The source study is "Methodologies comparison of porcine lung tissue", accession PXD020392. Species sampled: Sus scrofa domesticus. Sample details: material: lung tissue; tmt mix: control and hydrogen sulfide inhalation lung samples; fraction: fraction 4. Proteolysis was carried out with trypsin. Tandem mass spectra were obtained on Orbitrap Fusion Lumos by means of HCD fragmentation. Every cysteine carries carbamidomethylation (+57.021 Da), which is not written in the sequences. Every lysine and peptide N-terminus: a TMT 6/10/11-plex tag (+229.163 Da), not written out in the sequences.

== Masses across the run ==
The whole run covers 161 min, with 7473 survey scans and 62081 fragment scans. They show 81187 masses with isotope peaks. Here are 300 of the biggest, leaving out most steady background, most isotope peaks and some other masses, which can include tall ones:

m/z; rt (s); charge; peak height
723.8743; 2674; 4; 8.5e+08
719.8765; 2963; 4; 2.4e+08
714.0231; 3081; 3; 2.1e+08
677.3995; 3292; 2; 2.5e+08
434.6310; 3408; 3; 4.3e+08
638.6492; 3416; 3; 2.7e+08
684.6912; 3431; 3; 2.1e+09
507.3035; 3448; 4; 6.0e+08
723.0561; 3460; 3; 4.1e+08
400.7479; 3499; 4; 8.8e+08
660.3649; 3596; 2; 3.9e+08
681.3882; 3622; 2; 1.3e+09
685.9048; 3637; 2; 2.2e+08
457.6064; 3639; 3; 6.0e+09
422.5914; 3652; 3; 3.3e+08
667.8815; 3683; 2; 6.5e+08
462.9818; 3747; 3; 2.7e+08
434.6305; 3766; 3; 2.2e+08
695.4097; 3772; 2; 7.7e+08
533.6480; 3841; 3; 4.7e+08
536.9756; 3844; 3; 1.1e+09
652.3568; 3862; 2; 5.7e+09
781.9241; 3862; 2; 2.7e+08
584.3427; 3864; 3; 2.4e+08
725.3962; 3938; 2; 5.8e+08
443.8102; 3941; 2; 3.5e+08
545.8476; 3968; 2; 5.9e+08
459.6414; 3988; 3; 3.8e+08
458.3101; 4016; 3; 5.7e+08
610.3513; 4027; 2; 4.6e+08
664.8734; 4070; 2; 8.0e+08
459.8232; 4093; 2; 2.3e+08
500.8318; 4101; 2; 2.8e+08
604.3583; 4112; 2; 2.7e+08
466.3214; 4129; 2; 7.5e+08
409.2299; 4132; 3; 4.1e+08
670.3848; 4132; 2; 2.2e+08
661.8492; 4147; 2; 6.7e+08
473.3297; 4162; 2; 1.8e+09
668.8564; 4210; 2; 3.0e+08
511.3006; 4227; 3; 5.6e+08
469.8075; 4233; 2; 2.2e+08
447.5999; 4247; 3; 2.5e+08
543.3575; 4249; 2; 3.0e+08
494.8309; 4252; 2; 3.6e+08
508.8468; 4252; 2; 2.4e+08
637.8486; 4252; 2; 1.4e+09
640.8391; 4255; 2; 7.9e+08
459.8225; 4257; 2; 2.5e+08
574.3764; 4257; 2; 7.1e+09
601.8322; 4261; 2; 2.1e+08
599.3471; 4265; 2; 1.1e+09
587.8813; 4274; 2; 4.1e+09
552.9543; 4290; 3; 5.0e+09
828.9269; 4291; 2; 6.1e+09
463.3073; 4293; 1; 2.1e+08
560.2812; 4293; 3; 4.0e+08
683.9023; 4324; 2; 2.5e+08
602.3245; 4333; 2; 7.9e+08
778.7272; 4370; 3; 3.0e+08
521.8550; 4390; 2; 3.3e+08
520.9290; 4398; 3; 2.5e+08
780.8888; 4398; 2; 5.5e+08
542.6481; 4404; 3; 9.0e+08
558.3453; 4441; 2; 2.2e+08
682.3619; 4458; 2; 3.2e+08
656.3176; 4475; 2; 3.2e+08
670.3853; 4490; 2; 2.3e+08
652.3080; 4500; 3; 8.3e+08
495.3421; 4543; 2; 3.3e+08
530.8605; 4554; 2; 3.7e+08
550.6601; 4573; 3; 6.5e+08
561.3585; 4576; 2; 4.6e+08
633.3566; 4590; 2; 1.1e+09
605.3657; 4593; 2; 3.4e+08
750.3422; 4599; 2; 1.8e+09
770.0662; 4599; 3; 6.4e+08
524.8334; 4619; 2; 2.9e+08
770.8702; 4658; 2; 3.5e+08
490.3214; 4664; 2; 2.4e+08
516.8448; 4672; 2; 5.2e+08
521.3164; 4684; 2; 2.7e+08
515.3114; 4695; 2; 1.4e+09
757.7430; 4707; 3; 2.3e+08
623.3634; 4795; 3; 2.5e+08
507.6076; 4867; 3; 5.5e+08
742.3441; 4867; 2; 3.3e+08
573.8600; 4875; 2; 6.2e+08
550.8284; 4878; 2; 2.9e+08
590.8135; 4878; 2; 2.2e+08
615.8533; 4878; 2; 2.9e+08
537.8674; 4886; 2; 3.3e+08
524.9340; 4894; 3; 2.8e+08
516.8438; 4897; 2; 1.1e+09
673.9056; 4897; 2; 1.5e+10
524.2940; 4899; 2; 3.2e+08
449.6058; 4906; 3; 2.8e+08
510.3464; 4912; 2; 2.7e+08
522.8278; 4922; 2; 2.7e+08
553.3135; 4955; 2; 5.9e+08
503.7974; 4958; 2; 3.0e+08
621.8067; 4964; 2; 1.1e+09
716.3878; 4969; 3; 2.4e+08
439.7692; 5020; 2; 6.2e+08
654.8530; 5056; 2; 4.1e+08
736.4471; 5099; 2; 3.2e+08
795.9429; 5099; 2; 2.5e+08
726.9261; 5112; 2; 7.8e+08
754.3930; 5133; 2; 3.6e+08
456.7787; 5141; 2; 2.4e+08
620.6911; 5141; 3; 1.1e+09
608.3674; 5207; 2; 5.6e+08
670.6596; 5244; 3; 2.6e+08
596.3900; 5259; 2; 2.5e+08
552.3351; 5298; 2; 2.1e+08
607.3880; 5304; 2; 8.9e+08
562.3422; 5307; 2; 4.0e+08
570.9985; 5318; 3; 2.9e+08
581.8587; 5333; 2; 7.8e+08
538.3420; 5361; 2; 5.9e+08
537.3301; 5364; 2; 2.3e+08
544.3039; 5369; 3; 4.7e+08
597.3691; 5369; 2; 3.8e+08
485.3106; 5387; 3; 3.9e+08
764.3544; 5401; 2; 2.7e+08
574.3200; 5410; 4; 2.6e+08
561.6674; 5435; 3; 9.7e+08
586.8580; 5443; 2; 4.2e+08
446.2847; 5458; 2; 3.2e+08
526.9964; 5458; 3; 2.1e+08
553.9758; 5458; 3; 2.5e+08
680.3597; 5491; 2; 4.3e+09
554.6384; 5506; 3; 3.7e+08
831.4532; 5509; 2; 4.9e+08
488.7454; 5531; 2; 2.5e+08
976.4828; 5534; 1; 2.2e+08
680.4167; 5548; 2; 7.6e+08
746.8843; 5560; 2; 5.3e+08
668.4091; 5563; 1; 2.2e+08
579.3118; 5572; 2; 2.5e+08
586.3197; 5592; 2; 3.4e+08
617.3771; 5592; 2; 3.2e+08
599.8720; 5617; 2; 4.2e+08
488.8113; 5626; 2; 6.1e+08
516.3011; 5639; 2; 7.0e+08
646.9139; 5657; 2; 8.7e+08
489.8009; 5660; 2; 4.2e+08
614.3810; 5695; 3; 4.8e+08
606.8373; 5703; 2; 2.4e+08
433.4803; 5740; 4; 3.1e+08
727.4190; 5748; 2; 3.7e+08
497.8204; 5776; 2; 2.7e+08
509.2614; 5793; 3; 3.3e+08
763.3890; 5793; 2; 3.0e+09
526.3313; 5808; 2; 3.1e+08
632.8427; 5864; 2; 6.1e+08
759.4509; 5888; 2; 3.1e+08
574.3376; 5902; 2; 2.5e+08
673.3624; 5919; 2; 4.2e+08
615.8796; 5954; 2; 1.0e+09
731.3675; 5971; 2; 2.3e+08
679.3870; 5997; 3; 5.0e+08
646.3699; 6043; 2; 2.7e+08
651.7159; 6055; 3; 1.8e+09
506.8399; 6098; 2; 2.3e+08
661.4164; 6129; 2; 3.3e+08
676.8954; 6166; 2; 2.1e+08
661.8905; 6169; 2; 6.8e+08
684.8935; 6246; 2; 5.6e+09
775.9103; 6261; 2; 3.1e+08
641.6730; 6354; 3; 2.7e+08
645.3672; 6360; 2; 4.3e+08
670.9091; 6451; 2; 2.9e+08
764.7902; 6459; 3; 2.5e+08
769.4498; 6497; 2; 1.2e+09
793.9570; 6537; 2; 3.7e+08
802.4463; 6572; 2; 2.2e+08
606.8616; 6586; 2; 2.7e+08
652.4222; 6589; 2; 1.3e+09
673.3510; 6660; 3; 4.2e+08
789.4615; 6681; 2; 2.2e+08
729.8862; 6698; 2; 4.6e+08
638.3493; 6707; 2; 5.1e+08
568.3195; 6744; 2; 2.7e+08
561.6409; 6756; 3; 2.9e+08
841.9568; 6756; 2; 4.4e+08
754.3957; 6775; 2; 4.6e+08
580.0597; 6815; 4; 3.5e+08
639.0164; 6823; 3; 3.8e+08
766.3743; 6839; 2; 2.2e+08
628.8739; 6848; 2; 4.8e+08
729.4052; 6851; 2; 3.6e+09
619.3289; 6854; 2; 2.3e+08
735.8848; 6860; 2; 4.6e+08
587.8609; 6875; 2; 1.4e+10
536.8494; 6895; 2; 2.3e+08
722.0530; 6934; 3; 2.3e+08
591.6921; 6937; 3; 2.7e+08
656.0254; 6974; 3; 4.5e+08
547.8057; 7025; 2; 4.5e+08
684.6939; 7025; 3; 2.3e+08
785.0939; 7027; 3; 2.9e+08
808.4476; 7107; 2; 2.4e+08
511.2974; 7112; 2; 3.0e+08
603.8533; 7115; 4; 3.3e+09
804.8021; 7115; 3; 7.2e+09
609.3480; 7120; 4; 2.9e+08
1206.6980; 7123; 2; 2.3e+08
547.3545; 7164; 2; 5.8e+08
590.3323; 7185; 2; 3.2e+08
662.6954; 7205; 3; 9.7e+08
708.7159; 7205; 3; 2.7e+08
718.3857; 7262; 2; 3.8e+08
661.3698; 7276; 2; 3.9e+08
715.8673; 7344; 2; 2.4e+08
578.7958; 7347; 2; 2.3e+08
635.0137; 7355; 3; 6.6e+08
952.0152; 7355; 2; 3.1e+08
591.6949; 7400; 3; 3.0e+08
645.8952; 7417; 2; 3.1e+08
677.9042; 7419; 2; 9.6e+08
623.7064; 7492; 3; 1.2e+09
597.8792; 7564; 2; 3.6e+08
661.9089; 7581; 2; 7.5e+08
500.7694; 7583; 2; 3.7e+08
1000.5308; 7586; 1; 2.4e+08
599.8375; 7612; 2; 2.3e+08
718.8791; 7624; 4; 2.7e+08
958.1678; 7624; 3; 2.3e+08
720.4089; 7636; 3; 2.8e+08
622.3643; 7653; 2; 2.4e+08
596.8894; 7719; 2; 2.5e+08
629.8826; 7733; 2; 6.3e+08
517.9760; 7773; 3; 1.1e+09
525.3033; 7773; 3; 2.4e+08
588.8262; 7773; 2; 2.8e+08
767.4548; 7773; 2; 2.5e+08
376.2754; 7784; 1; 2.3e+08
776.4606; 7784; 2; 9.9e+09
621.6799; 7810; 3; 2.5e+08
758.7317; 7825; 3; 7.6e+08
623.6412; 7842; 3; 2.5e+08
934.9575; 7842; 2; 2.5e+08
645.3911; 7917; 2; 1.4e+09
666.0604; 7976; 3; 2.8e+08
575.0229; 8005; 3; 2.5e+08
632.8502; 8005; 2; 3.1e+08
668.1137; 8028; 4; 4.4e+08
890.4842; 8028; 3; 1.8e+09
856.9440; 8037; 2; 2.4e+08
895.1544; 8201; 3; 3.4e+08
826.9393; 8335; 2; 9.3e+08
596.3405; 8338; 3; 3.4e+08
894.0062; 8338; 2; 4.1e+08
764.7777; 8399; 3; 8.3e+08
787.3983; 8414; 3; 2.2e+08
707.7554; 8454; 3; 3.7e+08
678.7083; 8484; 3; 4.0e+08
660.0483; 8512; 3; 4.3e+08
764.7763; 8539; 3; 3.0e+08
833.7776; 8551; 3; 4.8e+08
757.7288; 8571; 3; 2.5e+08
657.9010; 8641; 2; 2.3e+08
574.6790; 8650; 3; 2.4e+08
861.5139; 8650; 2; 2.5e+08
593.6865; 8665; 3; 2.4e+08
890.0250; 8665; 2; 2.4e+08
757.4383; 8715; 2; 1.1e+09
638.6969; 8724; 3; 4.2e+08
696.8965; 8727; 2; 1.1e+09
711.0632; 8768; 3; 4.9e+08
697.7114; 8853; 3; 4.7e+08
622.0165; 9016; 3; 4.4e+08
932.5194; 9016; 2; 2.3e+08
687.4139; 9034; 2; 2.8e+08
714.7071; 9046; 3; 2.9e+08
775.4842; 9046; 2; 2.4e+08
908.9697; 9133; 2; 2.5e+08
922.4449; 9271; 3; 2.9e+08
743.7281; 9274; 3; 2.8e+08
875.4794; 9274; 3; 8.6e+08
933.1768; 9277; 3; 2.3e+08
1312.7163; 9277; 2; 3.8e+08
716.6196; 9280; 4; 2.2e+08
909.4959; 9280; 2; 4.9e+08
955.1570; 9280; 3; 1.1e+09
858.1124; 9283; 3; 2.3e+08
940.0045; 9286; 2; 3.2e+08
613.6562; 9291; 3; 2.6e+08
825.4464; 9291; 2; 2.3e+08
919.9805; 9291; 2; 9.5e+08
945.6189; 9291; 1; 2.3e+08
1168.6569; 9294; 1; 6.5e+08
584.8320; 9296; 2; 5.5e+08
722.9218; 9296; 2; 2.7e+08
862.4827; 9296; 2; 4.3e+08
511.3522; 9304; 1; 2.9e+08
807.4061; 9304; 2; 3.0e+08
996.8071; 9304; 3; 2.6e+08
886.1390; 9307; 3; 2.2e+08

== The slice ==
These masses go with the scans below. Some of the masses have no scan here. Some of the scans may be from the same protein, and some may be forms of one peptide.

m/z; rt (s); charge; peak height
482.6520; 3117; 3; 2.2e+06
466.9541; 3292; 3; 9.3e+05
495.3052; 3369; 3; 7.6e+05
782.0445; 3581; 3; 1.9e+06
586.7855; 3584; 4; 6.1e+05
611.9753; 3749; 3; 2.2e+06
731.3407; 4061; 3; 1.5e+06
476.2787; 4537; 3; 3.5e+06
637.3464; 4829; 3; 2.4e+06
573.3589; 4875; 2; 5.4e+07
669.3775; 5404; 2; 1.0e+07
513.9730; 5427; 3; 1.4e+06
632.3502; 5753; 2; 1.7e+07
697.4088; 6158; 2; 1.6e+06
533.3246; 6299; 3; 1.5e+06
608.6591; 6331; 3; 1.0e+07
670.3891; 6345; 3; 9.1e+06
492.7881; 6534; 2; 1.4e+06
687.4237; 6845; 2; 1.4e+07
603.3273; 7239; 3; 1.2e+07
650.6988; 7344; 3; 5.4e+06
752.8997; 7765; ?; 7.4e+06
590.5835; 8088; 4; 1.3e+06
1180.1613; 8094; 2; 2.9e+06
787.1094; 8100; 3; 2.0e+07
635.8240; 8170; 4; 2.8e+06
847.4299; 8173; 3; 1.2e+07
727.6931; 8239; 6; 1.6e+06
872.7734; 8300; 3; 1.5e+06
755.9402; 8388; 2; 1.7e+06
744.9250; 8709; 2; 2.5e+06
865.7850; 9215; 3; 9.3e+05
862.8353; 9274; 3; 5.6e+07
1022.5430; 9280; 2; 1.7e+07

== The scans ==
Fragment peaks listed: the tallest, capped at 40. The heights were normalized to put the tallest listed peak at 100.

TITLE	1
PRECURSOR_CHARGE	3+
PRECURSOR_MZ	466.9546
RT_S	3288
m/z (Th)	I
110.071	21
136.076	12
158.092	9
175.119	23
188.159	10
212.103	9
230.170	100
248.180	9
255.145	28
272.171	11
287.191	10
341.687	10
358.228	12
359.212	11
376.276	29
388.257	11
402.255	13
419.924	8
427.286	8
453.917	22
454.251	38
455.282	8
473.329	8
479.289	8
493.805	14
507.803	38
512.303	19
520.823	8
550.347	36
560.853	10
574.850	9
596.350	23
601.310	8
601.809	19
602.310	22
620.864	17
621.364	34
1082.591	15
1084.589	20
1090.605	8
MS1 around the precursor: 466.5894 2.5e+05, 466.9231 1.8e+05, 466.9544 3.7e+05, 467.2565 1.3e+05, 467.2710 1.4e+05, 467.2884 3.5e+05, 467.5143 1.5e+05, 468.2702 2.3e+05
Interpretation: ESKPGGLPR
Certainty: 0.99
Annotation: whole tag = 230.17 | b6 2+ = 507.80 | y2-NH3 = 255.15 | y1 = 175.12 | y6 = 596.35 | b3 2+ = 402.26 | b1 = 359.21 | y2 = 272.17 | internal PGG = 212.10 | y1-NH3 = 158.09 | y8 2+ = 520.82 | b5 2+ = 479.29

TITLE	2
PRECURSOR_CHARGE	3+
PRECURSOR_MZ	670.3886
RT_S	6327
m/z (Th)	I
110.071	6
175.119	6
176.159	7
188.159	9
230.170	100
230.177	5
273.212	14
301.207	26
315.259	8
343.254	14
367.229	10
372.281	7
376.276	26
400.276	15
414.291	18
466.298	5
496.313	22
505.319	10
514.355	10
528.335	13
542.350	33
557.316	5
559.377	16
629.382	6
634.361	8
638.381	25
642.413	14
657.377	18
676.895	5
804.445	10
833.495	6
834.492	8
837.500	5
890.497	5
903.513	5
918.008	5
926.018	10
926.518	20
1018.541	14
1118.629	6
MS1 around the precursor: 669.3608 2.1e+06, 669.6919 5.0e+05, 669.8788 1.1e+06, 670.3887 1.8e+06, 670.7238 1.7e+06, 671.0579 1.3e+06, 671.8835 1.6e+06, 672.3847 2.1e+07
Interpretation: AVQEFVDKEEK
Certainty: 0.99
Annotation: whole tag = 230.17 | b1 = 301.21 | y1 = 376.28 | y4 2+ = 496.31 | b4 = 657.38 | b2 = 400.28 | a1 = 273.21 | b7 = 1018.54 | b3 = 528.34 | y2 = 505.32 | b5 = 804.45 | y3 = 634.36 | a2 = 372.28 | a4 = 629.38 | b6 = 903.51 | y7 2+ = 676.90

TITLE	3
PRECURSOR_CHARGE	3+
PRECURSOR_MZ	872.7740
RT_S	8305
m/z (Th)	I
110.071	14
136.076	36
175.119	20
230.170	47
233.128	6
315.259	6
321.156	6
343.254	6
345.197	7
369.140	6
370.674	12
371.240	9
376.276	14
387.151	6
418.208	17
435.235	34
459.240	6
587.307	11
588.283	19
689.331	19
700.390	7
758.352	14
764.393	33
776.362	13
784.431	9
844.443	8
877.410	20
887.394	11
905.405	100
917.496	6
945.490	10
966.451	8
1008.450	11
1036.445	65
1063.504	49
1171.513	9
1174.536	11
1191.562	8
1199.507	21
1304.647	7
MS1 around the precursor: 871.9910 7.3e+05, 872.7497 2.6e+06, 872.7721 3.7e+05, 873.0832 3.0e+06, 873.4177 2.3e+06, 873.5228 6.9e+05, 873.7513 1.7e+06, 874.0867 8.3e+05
Interpretation: no confident match

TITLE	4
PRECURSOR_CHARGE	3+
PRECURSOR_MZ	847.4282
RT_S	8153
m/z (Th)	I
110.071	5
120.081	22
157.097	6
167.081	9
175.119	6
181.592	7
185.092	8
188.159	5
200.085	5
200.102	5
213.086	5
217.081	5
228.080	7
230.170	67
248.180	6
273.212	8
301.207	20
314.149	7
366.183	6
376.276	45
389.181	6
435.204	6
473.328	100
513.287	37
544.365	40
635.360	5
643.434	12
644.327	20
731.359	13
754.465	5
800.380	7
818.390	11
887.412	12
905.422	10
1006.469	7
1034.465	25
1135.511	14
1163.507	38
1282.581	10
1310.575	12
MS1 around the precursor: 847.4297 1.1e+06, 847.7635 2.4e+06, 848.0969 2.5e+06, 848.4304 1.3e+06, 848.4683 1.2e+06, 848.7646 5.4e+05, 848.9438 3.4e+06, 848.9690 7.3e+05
Interpretation: APDMSSSEEFPSFGAQVAPK
Certainty: 0.99
Annotation: y2 = 473.33 | whole tag = 230.17 | y1 = 376.28 | y3 = 544.37 | b9 = 1163.51 | b3 = 513.29 | b8 = 1034.47 | imm F = 120.08 | b4 = 644.33 | b1 = 301.21 | a9 = 1135.51 | b5 = 731.36 | b10 = 1310.58 | y4 = 643.43 | b7-H2O = 887.41 | b6 = 818.39 | b7 = 905.42 | a10 = 1282.58 | internal PS-H2O = 167.08 | internal PS = 185.09 | a1 = 273.21 | a8 = 1006.47 | b6-H2O = 800.38 | internal PS-CO = 157.10 | internal PSFG = 389.18 | internal PD = 213.09 | y5-NH3 = 754.47 | internal AQ = 200.10 | internal SE = 217.08

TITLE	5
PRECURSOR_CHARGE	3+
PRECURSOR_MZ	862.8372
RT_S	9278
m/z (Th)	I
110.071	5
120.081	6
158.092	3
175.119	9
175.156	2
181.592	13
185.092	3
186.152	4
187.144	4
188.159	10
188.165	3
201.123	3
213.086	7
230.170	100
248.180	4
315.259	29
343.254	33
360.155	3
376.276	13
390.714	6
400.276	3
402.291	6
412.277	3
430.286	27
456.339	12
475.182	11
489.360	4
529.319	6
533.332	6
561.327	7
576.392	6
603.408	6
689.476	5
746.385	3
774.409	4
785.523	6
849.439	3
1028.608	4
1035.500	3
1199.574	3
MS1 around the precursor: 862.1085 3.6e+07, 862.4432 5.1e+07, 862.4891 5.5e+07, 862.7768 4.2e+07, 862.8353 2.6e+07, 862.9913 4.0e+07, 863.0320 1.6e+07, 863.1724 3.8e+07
Interpretation: IIFPAAEDKDQDLITIIGR
Certainty: 0.90
Annotation: whole tag = 230.17 | b1 = 343.25 | a1 = 315.26 | b2 = 456.34 | y1 = 175.12 | y7 = 785.52 | imm F = 120.08 | b3 = 603.41 | y9 = 1028.61 | y1-NH3 = 158.09

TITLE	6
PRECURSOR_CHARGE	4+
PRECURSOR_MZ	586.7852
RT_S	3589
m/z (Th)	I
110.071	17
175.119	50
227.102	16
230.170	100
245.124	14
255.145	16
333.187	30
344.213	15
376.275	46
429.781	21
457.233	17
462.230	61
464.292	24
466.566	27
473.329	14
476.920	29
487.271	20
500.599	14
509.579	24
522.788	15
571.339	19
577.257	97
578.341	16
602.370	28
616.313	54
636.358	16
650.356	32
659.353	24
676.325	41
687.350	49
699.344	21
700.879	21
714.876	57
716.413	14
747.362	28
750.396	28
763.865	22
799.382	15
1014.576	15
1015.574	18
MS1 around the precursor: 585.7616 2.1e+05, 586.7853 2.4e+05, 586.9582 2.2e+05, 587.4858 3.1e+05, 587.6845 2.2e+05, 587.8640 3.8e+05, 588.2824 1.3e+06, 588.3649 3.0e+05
Interpretation: KRDS(+79.97)GEGEEAAVDEASR
Certainty: 0.98
Annotation: whole tag = 230.17 | y5 = 577.26 | y4 = 462.23 | b9-H3PO4 2+ = 714.88 | y1 = 175.12 | y6 = 676.33 | b8-H3PO4 2+ = 650.36 | y3 = 333.19 | b10-H3PO4 2+ = 750.40 | y7 = 747.36 | b8 3+ = 466.57 | b9 3+ = 509.58 | b4-H3PO4 2+ = 464.29 | b9 2+ = 763.87 | b3 2+ = 429.78 | b8 2+ = 699.34 | b10 2+ = 799.38 | y2-NH3 = 245.12

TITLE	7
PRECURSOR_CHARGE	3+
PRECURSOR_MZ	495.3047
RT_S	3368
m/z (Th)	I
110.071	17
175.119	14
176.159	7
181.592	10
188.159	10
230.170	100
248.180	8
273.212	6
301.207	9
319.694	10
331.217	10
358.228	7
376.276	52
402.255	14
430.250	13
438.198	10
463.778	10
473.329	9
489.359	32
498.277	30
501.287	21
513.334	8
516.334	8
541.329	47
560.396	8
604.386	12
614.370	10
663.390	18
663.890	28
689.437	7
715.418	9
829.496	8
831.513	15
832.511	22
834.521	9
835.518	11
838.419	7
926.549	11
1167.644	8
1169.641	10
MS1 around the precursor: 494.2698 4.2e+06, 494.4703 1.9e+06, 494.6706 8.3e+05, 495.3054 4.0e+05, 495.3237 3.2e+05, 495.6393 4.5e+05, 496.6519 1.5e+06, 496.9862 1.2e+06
Interpretation: TARPPQDLK
Certainty: 0.99
Annotation: whole tag = 230.17 | y1 = 376.28 | b3-NH3 = 541.33 | y2 = 489.36 | b7 2+ = 498.28 | b2 = 402.26 | y3 = 604.39 | y6 = 926.55 | b1 = 331.22 | y6 2+ = 463.78 | internal PPQD = 438.20 | b4-NH3 2+ = 319.69 | y4-NH3 = 715.42 | y5 = 829.50

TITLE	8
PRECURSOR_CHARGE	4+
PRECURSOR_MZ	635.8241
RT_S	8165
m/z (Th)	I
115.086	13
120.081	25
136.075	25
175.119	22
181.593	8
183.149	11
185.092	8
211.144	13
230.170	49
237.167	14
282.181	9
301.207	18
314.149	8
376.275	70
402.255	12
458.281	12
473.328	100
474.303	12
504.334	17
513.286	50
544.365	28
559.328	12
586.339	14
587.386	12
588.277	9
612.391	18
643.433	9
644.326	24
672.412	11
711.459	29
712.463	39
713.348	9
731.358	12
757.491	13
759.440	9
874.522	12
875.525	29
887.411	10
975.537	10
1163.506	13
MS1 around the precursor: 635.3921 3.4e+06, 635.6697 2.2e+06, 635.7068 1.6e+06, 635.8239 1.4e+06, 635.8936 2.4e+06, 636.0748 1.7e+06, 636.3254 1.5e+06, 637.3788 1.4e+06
The same neutral mass as scan 4, in a different charge state and at about the same time. Recurring here: that scan's b3, b4, b5, b9, y1, y2, y3 and y4.
Interpretation: APDMSSSEEFPSFGAQVAPK
Certainty: 0.90
Annotation: y2 = 473.33 | y1 = 376.28 | b3 = 513.29 | whole tag = 230.17 | y3 = 544.37 | imm F = 120.08 | b4 = 644.33 | b1 = 301.21 | y2 2+ = 237.17 | b9 = 1163.51 | b5 = 731.36 | b7-H2O = 887.41 | b5-H2O = 713.35 | y4 = 643.43 | internal PSFGAQ = 588.28 | internal PS = 185.09
Another precursor seems to contribute: VEQM(+15.99)DGGGEGLLSLVR, 3+, precursor 635.67. Ions: y1 = 175.12 | b2 = 458.28 | y4 = 474.30 | b3 = 586.34 | y5 = 587.39 | y7 = 757.49

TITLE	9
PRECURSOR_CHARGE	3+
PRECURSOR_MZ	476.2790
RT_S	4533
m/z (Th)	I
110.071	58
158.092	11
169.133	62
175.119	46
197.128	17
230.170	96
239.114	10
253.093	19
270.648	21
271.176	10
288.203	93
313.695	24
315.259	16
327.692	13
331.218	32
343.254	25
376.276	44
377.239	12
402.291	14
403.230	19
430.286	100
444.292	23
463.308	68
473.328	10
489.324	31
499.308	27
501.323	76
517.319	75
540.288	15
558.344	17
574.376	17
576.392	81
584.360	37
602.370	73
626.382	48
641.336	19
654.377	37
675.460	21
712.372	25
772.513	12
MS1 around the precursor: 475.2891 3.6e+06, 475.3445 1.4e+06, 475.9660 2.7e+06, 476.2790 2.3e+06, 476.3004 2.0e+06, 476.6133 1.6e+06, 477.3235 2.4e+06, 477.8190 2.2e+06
Interpretation: TVATIATHDLR
Certainty: 0.99
Annotation: b2 = 430.29 | whole tag = 230.17 | y2 = 288.20 | b3 = 501.32 | b4 = 602.37 | imm H = 110.07 | y1 = 175.12 | b4-H2O = 584.36 | b1 = 331.22 | y6 = 712.37 | y4 2+ = 270.65 | y5 = 641.34 | y3 = 403.23 | internal HD = 253.09 | a4 = 574.38 | y4 = 540.29 | a2 = 402.29 | y1-NH3 = 158.09 | a3 = 473.33 | internal TH = 239.11 | y2-NH3 = 271.18
Another precursor seems to contribute: LSSHPVLSK, 3+, precursor 475.97. Ions: y1 = 376.28 | y2 = 463.31 | b3 = 517.32 | y3 = 576.39 | b4 = 654.38 | y4 = 675.46 | y5 = 772.51

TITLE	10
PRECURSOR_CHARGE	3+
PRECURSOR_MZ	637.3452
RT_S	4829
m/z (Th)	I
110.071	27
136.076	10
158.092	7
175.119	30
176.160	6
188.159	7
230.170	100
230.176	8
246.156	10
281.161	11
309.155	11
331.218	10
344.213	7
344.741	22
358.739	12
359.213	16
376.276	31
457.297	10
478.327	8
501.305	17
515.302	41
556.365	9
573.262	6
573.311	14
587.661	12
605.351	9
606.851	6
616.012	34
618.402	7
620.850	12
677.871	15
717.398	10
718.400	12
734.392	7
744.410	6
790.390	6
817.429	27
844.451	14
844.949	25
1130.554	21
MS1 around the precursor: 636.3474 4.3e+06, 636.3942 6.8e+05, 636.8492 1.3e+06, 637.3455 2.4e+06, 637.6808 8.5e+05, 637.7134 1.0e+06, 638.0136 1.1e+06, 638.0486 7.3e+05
Interpretation: EKPTDM(+15.99)QNFGLR
Certainty: 0.90
Annotation: whole tag = 230.17 | b5 2+ = 515.30 | prec-CH4SO 3+ = 616.01 | y1 = 175.12 | y7-CH4SO = 817.43 | y10-CH4SO = 1130.55 | b1 = 359.21 | b2 2+ = 358.74 | a1 = 331.22 | y6 = 734.39 | y1-NH3 = 158.09

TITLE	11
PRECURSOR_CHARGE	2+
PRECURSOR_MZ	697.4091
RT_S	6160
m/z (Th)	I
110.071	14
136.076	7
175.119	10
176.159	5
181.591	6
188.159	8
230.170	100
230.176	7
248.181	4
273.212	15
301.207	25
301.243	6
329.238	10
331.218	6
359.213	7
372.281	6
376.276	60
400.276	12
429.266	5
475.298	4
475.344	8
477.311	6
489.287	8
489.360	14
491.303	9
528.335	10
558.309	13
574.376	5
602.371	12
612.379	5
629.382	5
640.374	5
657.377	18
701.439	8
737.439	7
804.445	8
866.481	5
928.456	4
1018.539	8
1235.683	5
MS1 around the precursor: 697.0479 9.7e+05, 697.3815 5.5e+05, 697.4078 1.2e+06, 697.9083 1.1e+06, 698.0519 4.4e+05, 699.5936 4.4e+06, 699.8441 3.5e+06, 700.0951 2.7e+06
Relative to scan 2, the neutral mass is about 615.34 Da lighter. The peaks in common include scan 2's b1, b2, b3, b4, b5, b7 and y1.
Interpretation: AVQEFVDK
Certainty: 0.99
Annotation: whole tag = 230.17 | y1 = 376.28 | b1 = 301.21 | b4 = 657.38 | a1 = 273.21 | b2 = 400.28 | b3 = 528.34 | y2 = 491.30 | b5 = 804.45 | b7 = 1018.54 | y4 = 737.44 | a2 = 372.28 | a4 = 629.38 | y5 = 866.48

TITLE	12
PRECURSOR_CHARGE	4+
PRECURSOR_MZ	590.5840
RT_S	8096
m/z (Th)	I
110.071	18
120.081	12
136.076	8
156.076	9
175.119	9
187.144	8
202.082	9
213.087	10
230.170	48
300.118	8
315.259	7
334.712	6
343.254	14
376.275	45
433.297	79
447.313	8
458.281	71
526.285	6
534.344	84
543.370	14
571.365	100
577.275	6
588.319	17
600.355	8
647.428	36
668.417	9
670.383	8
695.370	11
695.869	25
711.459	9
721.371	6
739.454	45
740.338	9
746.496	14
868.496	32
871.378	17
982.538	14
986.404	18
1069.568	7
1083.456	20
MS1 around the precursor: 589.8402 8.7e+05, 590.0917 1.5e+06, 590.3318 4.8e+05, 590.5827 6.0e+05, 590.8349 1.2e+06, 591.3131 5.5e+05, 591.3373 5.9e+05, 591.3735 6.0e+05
Interpretation: IDLPAENSNSETIVITGK
Certainty: 0.99
Annotation: b3 = 571.37 | y3 = 534.34 | y2 = 433.30 | b2 = 458.28 | whole tag = 230.17 | b5 = 739.45 | y1 = 376.28 | y4 = 647.43 | b6 = 868.50 | b7 = 982.54 | y5 = 746.50 | a3 = 543.37 | b1 = 343.25 | a5 = 711.46 | internal NS = 202.08 | b4 = 668.42 | a1 = 315.26 | b8 = 1069.57

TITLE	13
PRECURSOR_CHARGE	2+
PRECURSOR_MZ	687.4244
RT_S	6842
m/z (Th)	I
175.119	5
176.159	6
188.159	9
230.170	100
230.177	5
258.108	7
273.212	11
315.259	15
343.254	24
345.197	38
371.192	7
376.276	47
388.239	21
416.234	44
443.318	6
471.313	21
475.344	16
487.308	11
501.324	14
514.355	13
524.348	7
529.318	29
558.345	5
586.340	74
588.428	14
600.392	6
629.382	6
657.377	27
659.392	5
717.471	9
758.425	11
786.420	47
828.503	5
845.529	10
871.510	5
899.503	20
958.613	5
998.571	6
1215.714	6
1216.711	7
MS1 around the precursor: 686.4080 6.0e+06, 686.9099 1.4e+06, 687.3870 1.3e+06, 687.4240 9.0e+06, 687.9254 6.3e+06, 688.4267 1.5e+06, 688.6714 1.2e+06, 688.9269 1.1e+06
Interpretation: DAIQELVK
Certainty: 0.99
Annotation: whole tag = 230.17 | b5 = 786.42 | y1 = 376.28 | b2 = 416.23 | b1 = 345.20 | b3 = 529.32 | b4 = 657.38 | a2 = 388.24 | b6 = 899.50 | y2 = 475.34 | y3 = 588.43 | a3 = 501.32 | a5 = 758.43 | y5 = 845.53 | y4 = 717.47 | internal IQE = 371.19 | internal QE = 258.11 | b7 = 998.57 | a4 = 629.38 | y5-NH3 = 828.50 | a6 = 871.51 | y6 = 958.61

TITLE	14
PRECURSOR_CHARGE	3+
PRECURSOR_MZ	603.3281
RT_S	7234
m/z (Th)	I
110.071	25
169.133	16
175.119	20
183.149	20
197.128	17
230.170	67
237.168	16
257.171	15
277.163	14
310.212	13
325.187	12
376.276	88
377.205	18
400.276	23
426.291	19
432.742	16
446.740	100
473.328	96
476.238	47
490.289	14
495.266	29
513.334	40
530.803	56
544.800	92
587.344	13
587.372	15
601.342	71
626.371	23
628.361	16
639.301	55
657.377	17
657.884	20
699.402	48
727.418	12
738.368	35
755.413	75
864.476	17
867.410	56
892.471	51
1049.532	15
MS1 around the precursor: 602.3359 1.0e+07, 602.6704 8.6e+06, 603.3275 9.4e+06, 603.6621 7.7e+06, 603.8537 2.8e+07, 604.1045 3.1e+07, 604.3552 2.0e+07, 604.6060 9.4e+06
Interpretation: MDYVEISIDHK
Certainty: 0.99
Annotation: y1 = 376.28 | whole tag = 230.17 | b5 = 867.41 | b3 = 639.30 | b2 = 476.24 | y2 = 513.33 | b4 = 738.37 | imm H = 110.07 | y3 = 628.36 | y2 2+ = 257.17
Another precursor seems to contribute: VAPEEHPVLLTEAPLNPK, 4+, precursor 603.85. Ions: b2 = 400.28 | y2 = 473.33 | y3 = 587.37 | b4 = 626.37 | b5 = 755.41 | b6 = 892.47

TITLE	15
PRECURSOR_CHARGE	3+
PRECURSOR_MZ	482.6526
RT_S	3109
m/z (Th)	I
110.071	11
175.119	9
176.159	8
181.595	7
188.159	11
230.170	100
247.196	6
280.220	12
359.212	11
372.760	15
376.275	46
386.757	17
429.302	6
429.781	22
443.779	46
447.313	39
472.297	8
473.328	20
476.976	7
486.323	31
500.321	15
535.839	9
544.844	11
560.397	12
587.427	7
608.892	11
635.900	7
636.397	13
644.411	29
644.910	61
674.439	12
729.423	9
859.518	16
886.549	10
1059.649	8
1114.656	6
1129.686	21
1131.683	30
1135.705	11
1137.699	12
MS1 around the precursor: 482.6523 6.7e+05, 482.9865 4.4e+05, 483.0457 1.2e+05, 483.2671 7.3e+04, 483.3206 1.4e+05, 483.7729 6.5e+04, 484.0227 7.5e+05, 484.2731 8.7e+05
Interpretation: KGQNLAK
Certainty: 0.99
Annotation: whole tag = 230.17 | b4 2+ = 443.78 | y1 = 376.28 | y2 = 447.31 | b3 2+ = 386.76 | y6 = 859.52 | b5 2+ = 500.32 | y3 = 560.40 | y4 = 674.44 | b4 = 886.55 | b6 2+ = 535.84 | prec-NH3 3+ = 476.98 | b1 = 587.43 | y2-H2O = 429.30

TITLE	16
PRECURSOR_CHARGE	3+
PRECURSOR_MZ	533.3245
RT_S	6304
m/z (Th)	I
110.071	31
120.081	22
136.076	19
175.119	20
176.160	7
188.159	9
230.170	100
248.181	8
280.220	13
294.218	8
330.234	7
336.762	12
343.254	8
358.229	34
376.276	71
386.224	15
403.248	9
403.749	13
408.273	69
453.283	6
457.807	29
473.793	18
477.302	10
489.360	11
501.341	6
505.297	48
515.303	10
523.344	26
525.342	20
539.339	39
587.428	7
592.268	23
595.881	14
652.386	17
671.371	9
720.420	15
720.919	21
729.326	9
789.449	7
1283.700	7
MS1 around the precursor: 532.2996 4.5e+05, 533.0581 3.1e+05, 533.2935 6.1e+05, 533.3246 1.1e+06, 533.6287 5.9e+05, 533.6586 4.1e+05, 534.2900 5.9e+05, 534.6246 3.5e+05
Interpretation: KIMDEFK
Certainty: 0.99
Annotation: whole tag = 230.17 | y1 = 376.28 | y2 = 523.34 | imm F = 120.08 | b4 2+ = 473.79 | y3 = 652.39 | b1 2+ = 294.22 | b1 = 587.43

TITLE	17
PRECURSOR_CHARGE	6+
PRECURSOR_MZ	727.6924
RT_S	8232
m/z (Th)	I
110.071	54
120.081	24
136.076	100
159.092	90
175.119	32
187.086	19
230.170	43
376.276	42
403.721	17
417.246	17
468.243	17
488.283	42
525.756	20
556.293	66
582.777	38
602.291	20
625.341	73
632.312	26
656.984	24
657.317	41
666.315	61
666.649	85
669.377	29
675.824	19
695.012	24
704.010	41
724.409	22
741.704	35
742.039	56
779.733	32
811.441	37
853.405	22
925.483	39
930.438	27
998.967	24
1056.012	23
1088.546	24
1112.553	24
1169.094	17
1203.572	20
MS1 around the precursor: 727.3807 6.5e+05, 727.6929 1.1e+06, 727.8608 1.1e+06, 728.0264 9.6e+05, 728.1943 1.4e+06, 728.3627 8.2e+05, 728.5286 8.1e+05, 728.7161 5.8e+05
Interpretation: NPDLHEDNVTEQTHHIIIPSYAAWFDYNSVHAIER
Certainty: 0.99
Annotation: imm Y = 136.08 | imm W = 159.09 | b15 3+ 13C = 666.65 | y5 = 625.34 | b3 = 556.29 | b15 3+ = 666.32 | b17 3+ 13C = 742.04 | imm H = 110.07 | whole tag = 230.17 | y4 = 488.28 | b16 3+ = 704.01 | y8 = 925.48 | b8 2+ = 582.78 | y7 = 811.44 | b17 3+ = 741.70 | y1 = 175.12 | b4 = 669.38 | b14 2+ = 930.44 | b9 2+ = 632.31 | b15 2+ = 998.97 | imm F = 120.08 | y9 = 1088.55 | b13-NH3 2+ = 853.41 | y6 = 724.41 | b7 2+ = 525.76 | y10 = 1203.57 | y10 2+ = 602.29 | y11 2+ = 675.82 | b6 2+ = 468.24 | b5 2+ = 403.72 | y3 = 417.25

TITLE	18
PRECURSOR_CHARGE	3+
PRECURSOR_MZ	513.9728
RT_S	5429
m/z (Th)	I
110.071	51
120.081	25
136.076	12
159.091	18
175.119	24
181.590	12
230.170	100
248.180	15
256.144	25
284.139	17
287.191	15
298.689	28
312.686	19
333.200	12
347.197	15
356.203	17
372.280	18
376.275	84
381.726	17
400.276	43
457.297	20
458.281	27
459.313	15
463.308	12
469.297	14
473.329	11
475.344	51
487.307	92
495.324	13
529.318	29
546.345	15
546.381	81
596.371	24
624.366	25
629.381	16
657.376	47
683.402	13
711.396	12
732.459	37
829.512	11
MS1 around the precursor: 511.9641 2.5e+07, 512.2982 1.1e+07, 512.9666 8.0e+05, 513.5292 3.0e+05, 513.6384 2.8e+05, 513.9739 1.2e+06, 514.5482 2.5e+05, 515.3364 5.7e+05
Interpretation: GLSHSPWAVK
Certainty: 0.99
Annotation: whole tag = 230.17 | b3 = 487.31 | y1 = 376.28 | y3 = 546.38 | y2 = 475.34 | imm H = 110.07 | b2 = 400.28 | y4 = 732.46 | b4 = 624.37 | internal PW-CO = 256.14 | a4 = 596.37 | b4 2+ = 312.69 | a2 = 372.28 | imm W = 159.09 | internal PW = 284.14 | b5 2+ = 356.20 | a3 = 459.31 | b5-H2O 2+ = 347.20 | b1 = 287.19 | b3-H2O = 469.30 | a5 = 683.40 | b5 = 711.40 | y5 = 829.51

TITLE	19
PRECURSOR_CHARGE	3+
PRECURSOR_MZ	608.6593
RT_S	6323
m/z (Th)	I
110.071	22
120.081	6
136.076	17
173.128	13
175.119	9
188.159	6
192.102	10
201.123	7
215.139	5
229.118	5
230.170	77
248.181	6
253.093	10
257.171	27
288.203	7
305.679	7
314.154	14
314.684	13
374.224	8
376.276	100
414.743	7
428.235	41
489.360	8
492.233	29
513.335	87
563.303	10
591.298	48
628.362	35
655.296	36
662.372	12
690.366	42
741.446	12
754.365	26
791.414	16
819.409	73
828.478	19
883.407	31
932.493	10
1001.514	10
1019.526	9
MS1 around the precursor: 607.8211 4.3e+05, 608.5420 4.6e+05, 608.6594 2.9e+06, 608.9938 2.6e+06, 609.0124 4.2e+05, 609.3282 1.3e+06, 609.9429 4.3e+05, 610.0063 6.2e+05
Compared with scan 14, the neutral mass is about 15.99 Da heavier. Shared peaks include scan 14's y1, y2, y2 2+ and y3. Shifted by that mass: scan 14's b2 to 492.23, b3 to 655.30, b4 to 754.37, b5 to 883.41.
Interpretation: M(+15.99)DYVEISIDHK
Certainty: 0.99
Annotation: y1 = 376.28 | y2 = 513.34 | whole tag = 230.17 | b5-CH4SO = 819.41 | b3-CH4SO = 591.30 | b4-CH4SO = 690.37 | b2-CH4SO = 428.24 | b3 = 655.30 | y3 = 628.36 | b5 = 883.41 | b2 = 492.23 | y2 2+ = 257.17 | b4 = 754.37 | imm H = 110.07 | y5 = 828.48 | imm Y = 136.08 | y3 2+ = 314.68 | internal IS-CO = 173.13 | y4 = 741.45 | b6-CH4SO = 932.49 | internal DH = 253.09 | b7-CH4SO = 1019.53 | y5 2+ = 414.74 | internal IS = 201.12 | y3-H2O 2+ = 305.68 | internal VE = 229.12

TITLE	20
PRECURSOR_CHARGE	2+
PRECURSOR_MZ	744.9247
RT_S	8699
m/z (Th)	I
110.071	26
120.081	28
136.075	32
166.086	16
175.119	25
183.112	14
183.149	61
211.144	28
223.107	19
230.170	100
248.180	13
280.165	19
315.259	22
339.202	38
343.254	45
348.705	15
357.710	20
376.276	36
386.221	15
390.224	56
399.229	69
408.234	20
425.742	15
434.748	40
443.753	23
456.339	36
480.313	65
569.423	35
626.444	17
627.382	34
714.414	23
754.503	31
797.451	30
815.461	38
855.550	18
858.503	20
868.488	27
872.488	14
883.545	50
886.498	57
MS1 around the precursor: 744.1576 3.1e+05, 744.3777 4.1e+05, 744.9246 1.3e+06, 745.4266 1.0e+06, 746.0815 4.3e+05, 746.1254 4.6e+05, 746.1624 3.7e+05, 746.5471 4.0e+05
Interpretation: IHFSTAPIQVF
Certainty: 0.99
Annotation: whole tag = 230.17 | b5-H2O 2+ = 399.23 | b2 = 480.31 | internal PI-CO = 183.15 | b6 = 886.50 | b1 = 343.25 | b6-H2O 2+ = 434.75 | b5 = 815.46 | internal PIQ = 339.20 | b3 = 627.38 | b5-H2O = 797.45 | imm F = 120.08 | internal PI = 211.14 | b6-H2O = 868.49 | imm H = 110.07 | b4 = 714.41 | b6 2+ = 443.75 | a1 = 315.26 | a6 = 858.50 | b5 2+ = 408.23 | y1 = 166.09

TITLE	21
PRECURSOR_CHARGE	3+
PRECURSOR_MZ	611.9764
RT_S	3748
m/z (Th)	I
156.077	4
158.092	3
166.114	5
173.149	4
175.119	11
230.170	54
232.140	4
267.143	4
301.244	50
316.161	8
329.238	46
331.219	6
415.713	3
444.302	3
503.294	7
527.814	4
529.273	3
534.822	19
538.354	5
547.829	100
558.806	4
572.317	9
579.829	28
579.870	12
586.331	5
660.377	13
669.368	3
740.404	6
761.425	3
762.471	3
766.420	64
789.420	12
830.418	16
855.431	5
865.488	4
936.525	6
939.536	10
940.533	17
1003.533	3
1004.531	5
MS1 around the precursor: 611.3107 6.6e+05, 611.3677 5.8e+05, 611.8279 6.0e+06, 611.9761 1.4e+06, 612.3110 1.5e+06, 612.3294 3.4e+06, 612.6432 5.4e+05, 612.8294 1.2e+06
Interpretation: TLTDEVNSPDSDRR
Certainty: 0.90
Annotation: whole tag = 230.17 | b4 = 660.38 | b5 = 789.42 | y1 = 175.12 | b1 = 331.22 | y2 2+ = 166.11 | y4 2+ = 267.14 | b2 = 444.30 | y1-NH3 = 158.09 | a5 = 761.43

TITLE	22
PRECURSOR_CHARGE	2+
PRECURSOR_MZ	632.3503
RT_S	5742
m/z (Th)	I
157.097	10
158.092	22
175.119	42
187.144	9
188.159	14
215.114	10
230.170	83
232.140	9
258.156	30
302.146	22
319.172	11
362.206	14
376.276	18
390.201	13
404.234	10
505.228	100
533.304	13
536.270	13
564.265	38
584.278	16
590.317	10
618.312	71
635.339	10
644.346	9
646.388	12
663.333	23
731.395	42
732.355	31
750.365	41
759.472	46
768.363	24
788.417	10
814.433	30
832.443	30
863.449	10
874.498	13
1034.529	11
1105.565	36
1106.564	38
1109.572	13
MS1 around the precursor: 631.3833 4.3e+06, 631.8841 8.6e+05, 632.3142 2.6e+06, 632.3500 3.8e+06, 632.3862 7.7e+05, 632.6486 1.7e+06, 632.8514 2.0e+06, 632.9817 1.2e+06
Interpretation: CDIITISGR
Certainty: 0.99
Annotation: b2 = 505.23 | whole tag = 230.17 | b3 = 618.31 | y7 = 759.47 | b4 = 731.40 | y1 = 175.12 | b5-H2O = 814.43 | b5 = 832.44 | y1-NH3 = 158.09 | y3-NH3 = 302.15 | a1 = 362.21 | b1 = 390.20 | y5 = 533.30 | y8 = 874.50 | y6 = 646.39 | y3 = 319.17 | y2-NH3 = 215.11 | a3 = 590.32 | y2 = 232.14

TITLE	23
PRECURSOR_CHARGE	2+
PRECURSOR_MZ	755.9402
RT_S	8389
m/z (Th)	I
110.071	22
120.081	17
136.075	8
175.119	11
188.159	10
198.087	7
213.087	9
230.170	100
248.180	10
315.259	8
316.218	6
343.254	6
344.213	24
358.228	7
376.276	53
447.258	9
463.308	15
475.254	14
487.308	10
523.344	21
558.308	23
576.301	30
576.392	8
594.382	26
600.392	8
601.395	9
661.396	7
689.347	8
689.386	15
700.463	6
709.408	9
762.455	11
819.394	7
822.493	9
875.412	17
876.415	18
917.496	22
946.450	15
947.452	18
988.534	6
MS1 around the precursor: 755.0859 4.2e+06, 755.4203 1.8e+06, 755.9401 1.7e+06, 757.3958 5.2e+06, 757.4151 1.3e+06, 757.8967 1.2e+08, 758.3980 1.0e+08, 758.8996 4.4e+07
Interpretation: NMTIIDAFK
Certainty: 0.99
Annotation: whole tag = 230.17 | y1 = 376.28 | b3 = 576.30 | y3 = 594.38 | b1 = 344.21 | b6 = 917.50 | y2 = 523.34 | imm F = 120.08 | b4 = 689.39 | b2 = 475.25 | y4 = 709.41 | y5 = 822.49 | a2 = 447.26 | a4 = 661.40 | a1 = 316.22 | b7 = 988.53

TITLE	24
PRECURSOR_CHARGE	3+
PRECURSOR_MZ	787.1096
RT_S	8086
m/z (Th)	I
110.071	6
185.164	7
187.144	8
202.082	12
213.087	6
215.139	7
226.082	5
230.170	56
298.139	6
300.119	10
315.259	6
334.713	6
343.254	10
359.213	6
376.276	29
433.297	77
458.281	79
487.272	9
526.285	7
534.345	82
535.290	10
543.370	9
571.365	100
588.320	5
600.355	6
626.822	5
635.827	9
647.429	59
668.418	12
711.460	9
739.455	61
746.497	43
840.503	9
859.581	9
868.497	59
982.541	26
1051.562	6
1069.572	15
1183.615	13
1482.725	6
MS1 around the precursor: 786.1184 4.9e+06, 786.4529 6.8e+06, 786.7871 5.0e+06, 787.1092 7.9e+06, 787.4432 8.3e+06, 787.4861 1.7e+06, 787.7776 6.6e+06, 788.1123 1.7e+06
The same neutral mass as scan 12, in a different charge state and at about the same time. Recurring here: that scan's b6, b7, b8, y1, y2, y3, y4 and y5.
Interpretation: IDLPAENSNSETIVITGK
Certainty: 0.99
Annotation: b3 = 571.37 | y3 = 534.35 | b2 = 458.28 | y2 = 433.30 | b5 = 739.46 | b6 = 868.50 | y4 = 647.43 | whole tag = 230.17 | y5 = 746.50 | y1 = 376.28 | b7 = 982.54 | b8 = 1069.57 | b9 = 1183.62 | internal NS = 202.08 | b4 = 668.42 | b1 = 343.25 | a5 = 711.46 | a6 = 840.50 | a3 = 543.37 | y6 = 859.58 | internal TI-CO = 187.14 | internal TI = 215.14 | internal PAE = 298.14 | a1 = 315.26 | b8-H2O = 1051.56 | b12-H2O = 1482.73

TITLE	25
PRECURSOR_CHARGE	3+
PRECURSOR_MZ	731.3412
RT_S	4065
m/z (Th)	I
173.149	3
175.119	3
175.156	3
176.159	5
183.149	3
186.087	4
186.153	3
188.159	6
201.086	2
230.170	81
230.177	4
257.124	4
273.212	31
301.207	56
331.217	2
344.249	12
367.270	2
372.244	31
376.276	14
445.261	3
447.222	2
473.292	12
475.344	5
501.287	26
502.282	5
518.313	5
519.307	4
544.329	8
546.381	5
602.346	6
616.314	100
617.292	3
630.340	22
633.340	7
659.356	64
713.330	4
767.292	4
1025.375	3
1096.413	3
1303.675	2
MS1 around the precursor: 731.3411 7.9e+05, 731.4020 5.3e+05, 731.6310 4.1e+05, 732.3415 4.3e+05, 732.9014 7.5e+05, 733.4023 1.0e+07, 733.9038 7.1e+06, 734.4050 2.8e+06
Interpretation: SGAGQPLGQAAEESNCCAR
Certainty: 0.90
Annotation: whole tag = 230.17 | b5 = 630.34 | a5 = 602.35 | b4 = 502.28 | y6 = 767.29 | y1 = 175.12 | b3 = 445.26 | y9 = 1096.41 | y8 = 1025.38

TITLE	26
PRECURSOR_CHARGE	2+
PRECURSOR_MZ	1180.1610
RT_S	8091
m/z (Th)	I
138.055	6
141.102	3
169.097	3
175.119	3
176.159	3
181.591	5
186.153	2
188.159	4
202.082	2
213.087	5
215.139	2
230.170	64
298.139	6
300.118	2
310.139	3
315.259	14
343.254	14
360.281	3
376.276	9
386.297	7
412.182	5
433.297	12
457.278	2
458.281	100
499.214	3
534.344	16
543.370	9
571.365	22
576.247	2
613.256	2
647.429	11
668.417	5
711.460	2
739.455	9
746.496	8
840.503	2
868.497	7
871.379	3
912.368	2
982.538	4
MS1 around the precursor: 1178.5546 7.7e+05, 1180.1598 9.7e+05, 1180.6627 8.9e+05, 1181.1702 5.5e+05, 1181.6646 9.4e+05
Same neutral mass as scan 24, at another charge and at about the same time. Recurring here: scan 24's b5, b6, b7, y1, y2, y3, y4 and y5.
Interpretation: IDLPAENSNSETIVITGK
Certainty: 0.99
Annotation: b2 = 458.28 | whole tag = 230.17 | b3 = 571.37 | y3 = 534.34 | a1 = 315.26 | b1 = 343.25 | y2 = 433.30 | y4 = 647.43 | b5 = 739.46 | y1 = 376.28 | a3 = 543.37 | y5 = 746.50 | b6 = 868.50 | internal PAE = 298.14 | internal PAEN = 412.18 | b4 = 668.42 | b7 = 982.54 | internal PA = 169.10 | internal PAENS = 499.21 | internal PA-CO = 141.10 | internal NS = 202.08 | a5 = 711.46 | internal TI = 215.14 | internal PAENSN = 613.26 | a6 = 840.50

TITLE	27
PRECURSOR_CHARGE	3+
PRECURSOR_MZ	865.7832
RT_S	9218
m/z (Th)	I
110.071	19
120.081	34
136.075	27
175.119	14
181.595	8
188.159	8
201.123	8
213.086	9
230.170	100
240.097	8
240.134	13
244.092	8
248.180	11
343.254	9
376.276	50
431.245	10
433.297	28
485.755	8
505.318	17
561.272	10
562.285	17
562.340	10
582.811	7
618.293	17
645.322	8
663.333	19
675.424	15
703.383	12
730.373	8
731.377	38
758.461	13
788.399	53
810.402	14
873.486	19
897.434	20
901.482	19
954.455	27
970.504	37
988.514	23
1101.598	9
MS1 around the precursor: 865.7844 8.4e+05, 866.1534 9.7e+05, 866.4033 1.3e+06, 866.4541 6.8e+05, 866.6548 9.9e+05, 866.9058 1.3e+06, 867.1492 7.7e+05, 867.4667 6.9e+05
Interpretation: DSEGLGISIIGMGAGADM(+15.99)GLEK
Certainty: 0.55
Close rivals: DSEGLGISIIGM(+15.99)GAGADMGLEK (0.35)
The site of the modification is ambiguous.
Annotation under the best match: whole tag = 230.17 | b6 = 788.40 | y1 = 376.28 | b5 = 731.38 | b8-H2O = 970.50 | b8 = 988.51 | b7 = 901.48 | a7 = 873.49 | b4 = 618.29 | y2 = 505.32 | y4 = 675.42 | y5-CH4SO = 758.46 | a5 = 703.38 | b3 = 561.27 | b9 = 1101.60 | internal GAD = 244.09
Another precursor seems to contribute: NSMTFSGPVEDM(+15.99)FGYTVQQYENEEGK, 4+, precursor 866.15. Ions: b2 = 431.25 | y2 = 433.30 | b3 = 562.29 | y3 = 562.34 | b4 = 663.33 | b5 = 810.40 | b6 = 897.43 | b7 = 954.46

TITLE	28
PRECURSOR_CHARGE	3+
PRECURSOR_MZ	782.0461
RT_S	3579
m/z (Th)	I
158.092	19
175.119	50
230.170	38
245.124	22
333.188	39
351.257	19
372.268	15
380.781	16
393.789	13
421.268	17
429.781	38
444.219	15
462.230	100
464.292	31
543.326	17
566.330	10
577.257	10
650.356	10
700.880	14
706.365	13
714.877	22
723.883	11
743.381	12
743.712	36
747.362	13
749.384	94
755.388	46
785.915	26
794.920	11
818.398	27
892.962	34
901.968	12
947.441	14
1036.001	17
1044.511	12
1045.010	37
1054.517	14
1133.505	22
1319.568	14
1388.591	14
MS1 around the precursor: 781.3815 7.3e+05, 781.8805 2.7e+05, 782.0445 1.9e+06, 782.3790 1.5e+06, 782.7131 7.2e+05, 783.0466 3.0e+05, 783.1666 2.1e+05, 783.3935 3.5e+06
The same neutral mass as scan 6, at another charge and at about the same time. Shared peaks include that scan's b3 2+, y1, y3, y4, y5 and y7.
Interpretation: KRDS(+79.97)GEGEEAAVDEASR
Certainty: 0.99
Annotation: y4 = 462.23 | prec-H3PO4 3+ = 749.38 | y1 = 175.12 | y3 = 333.19 | whole tag = 230.17 | b3 2+ = 429.78 | b13-H3PO4 2+ = 892.96 | b4-H3PO4 2+ = 464.29 | y8 = 818.40 | b11-H3PO4 2+ = 785.92 | b9-H3PO4 2+ = 714.88 | y11 = 1133.51 | y2-NH3 = 245.12 | y1-NH3 = 158.09 | b3-NH3 2+ = 421.27 | y4-H2O = 444.22 | b2 2+ = 372.27 | y13 = 1319.57 | y9 = 947.44 | y14-H3PO4 = 1388.59 | y7 = 747.36 | y5 = 577.26 | b8-H3PO4 2+ = 650.36

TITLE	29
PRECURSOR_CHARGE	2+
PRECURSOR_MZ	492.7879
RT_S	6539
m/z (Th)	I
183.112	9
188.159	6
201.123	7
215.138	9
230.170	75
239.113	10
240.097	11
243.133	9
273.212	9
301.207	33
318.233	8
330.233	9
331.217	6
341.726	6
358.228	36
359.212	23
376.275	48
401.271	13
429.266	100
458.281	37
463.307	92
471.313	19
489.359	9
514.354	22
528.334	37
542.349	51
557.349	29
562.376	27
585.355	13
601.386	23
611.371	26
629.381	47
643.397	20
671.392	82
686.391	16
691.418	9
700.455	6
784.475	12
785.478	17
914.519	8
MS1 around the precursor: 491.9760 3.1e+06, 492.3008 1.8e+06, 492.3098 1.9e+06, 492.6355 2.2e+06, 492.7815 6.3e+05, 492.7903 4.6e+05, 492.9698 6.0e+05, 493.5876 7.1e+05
Interpretation: none found

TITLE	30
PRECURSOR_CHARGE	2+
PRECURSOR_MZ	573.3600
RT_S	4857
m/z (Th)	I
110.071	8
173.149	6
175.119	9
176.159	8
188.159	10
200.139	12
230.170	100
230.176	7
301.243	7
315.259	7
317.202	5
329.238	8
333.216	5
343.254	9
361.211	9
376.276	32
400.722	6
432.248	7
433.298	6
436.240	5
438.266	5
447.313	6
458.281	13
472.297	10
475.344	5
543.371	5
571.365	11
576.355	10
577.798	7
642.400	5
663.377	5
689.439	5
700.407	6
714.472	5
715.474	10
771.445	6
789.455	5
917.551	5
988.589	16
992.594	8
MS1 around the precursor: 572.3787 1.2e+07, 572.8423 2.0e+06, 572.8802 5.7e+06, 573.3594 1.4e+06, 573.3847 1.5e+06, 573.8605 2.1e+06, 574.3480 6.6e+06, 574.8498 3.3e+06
Interpretation: MAPLGAK
Certainty: 0.45
Close rivals: something unlisted (0.55)
Annotation: whole tag = 230.17 | y1 = 376.28 | b1 = 361.21 | b2 = 432.25 | y2 = 447.31 | y5 = 714.47 | a1 = 333.22

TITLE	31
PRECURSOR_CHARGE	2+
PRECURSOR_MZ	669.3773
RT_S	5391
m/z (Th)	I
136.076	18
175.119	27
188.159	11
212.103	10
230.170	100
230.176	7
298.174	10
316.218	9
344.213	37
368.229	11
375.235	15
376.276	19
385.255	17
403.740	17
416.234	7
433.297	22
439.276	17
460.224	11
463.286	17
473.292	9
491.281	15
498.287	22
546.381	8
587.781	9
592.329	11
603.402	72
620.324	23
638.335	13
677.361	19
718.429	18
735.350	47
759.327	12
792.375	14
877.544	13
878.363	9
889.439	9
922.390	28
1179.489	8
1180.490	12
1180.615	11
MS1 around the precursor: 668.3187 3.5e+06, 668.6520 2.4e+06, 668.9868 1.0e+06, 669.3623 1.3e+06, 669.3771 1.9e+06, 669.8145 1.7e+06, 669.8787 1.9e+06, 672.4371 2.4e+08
Interpretation: GGTMTDLGK
Certainty: 0.80
Close rivals: something unlisted (0.20)
Annotation: whole tag = 230.17 | b2 = 344.21 | y2 = 433.30 | y1 = 376.28 | b6 = 792.38 | a2 = 316.22 | y3 = 546.38

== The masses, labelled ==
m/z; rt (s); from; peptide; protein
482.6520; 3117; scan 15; KGQNLAK; HDLBP
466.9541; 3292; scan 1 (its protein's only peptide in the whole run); ESKPGGLPR; PLCL2 (rests on one peptide)
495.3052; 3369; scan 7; TARPPQDLK; Leucine-rich repeat-containing protein 47 (A0A8D1ZCI9)
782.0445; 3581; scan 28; KRDS(+79.97)GEGEEAAVDEASR; Leucine-rich repeat-containing protein 47 (A0A8D1ZCI9)
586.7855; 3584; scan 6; KRDS(+79.97)GEGEEAAVDEASR; Leucine-rich repeat-containing protein 47 (A0A8D1ZCI9)
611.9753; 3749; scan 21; TLTDEVNSPDSDRR; SMARCC2
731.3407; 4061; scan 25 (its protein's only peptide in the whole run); SGAGQPLGQAAEESNCCAR; PLSCR3 (rests on one peptide)
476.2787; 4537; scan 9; TVATIATHDLR; Leucine-rich repeat-containing protein 47 (A0A8D1ZCI9)
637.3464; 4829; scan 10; EKPTDM(+15.99)QNFGLR; SMARCC2
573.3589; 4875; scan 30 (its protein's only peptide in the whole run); MAPLGAK (only a guess); Sn1-specific diacylglycerol lipase beta (A0A480GXN1), if the peptide is right (rests on one peptide)
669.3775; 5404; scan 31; GGTMTDLGK (uncertain); SMARCC2, if the peptide is right
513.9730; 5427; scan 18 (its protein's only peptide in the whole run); GLSHSPWAVK; PBK (rests on one peptide)
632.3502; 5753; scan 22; CDIITISGR; HDLBP
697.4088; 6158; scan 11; AVQEFVDK; Double-strand break repair protein (A0A8D0IVQ1)
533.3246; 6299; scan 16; KIMDEFK; HDLBP
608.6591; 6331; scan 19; M(+15.99)DYVEISIDHK; HDLBP
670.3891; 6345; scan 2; AVQEFVDKEEK; Double-strand break repair protein (A0A8D0IVQ1)
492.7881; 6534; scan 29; not assigned; -
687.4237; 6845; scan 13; DAIQELVK; Double-strand break repair protein (A0A8D0IVQ1)
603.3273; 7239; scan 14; MDYVEISIDHK; HDLBP
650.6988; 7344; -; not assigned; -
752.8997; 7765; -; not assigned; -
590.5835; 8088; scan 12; IDLPAENSNSETIVITGK; HDLBP
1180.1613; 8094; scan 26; IDLPAENSNSETIVITGK; HDLBP
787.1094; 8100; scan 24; IDLPAENSNSETIVITGK; HDLBP
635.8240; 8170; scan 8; APDMSSSEEFPSFGAQVAPK; HDLBP
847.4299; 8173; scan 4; APDMSSSEEFPSFGAQVAPK; HDLBP
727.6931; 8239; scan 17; NPDLHEDNVTEQTHHIIIPSYAAWFDYNSVHAIER; SMARCC2
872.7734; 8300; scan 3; not assigned; -
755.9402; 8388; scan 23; NMTIIDAFK; Double-strand break repair protein (A0A8D0IVQ1)
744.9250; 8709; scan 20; IHFSTAPIQVF; Protein phosphatase 1 regulatory subunit 9B (A0A8D1NNG9)
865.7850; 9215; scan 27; DSEGLGISIIGMGAGADM(+15.99)GLEK (site uncertain); Protein phosphatase 1 regulatory subunit 9B (A0A8D1NNG9)
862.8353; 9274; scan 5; IIFPAAEDKDQDLITIIGR; HDLBP
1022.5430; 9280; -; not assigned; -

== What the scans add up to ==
- Scans 2, 11, 13 and 23: 4 peptides of Double-strand break repair protein (A0A8D0IVQ1). These scans cover residues 457-475 and 616-624 of its 715 residues.
- Scans 4, 5, 8, 12, 14, 15, 16, 19, 22, 24 and 26: 7 peptides of Vigilin (HDLBP, A0A0B8S073). These scans cover residues 383-389, 435-445, 615-632, 761-779, 948-956, 1152-1158 and 1241-1260 of its 1268 residues.
- Scans 6, 7, 9 and 28: 3 peptides of Leucine-rich repeat-containing protein 47 (A0A8D1ZCI9). These scans cover residues 290-306, 371-381 and 390-398 of its 583 residues.
- Scans 10, 17 and 21: 3 peptides of SWI/SNF related, matrix associated, actin dependent regulator of chromatin subfamily c member 2 (SMARCC2, I3LRY4). These scans cover residues 276-289, 446-480 and 604-615 of its 1258 residues. Scan 31 may belong here too.
- Scans 20 and 27: 2 peptides of Protein phosphatase 1 regulatory subunit 9B (A0A8D1NNG9). These scans cover residues 450-460 and 503-524 of its 844 residues.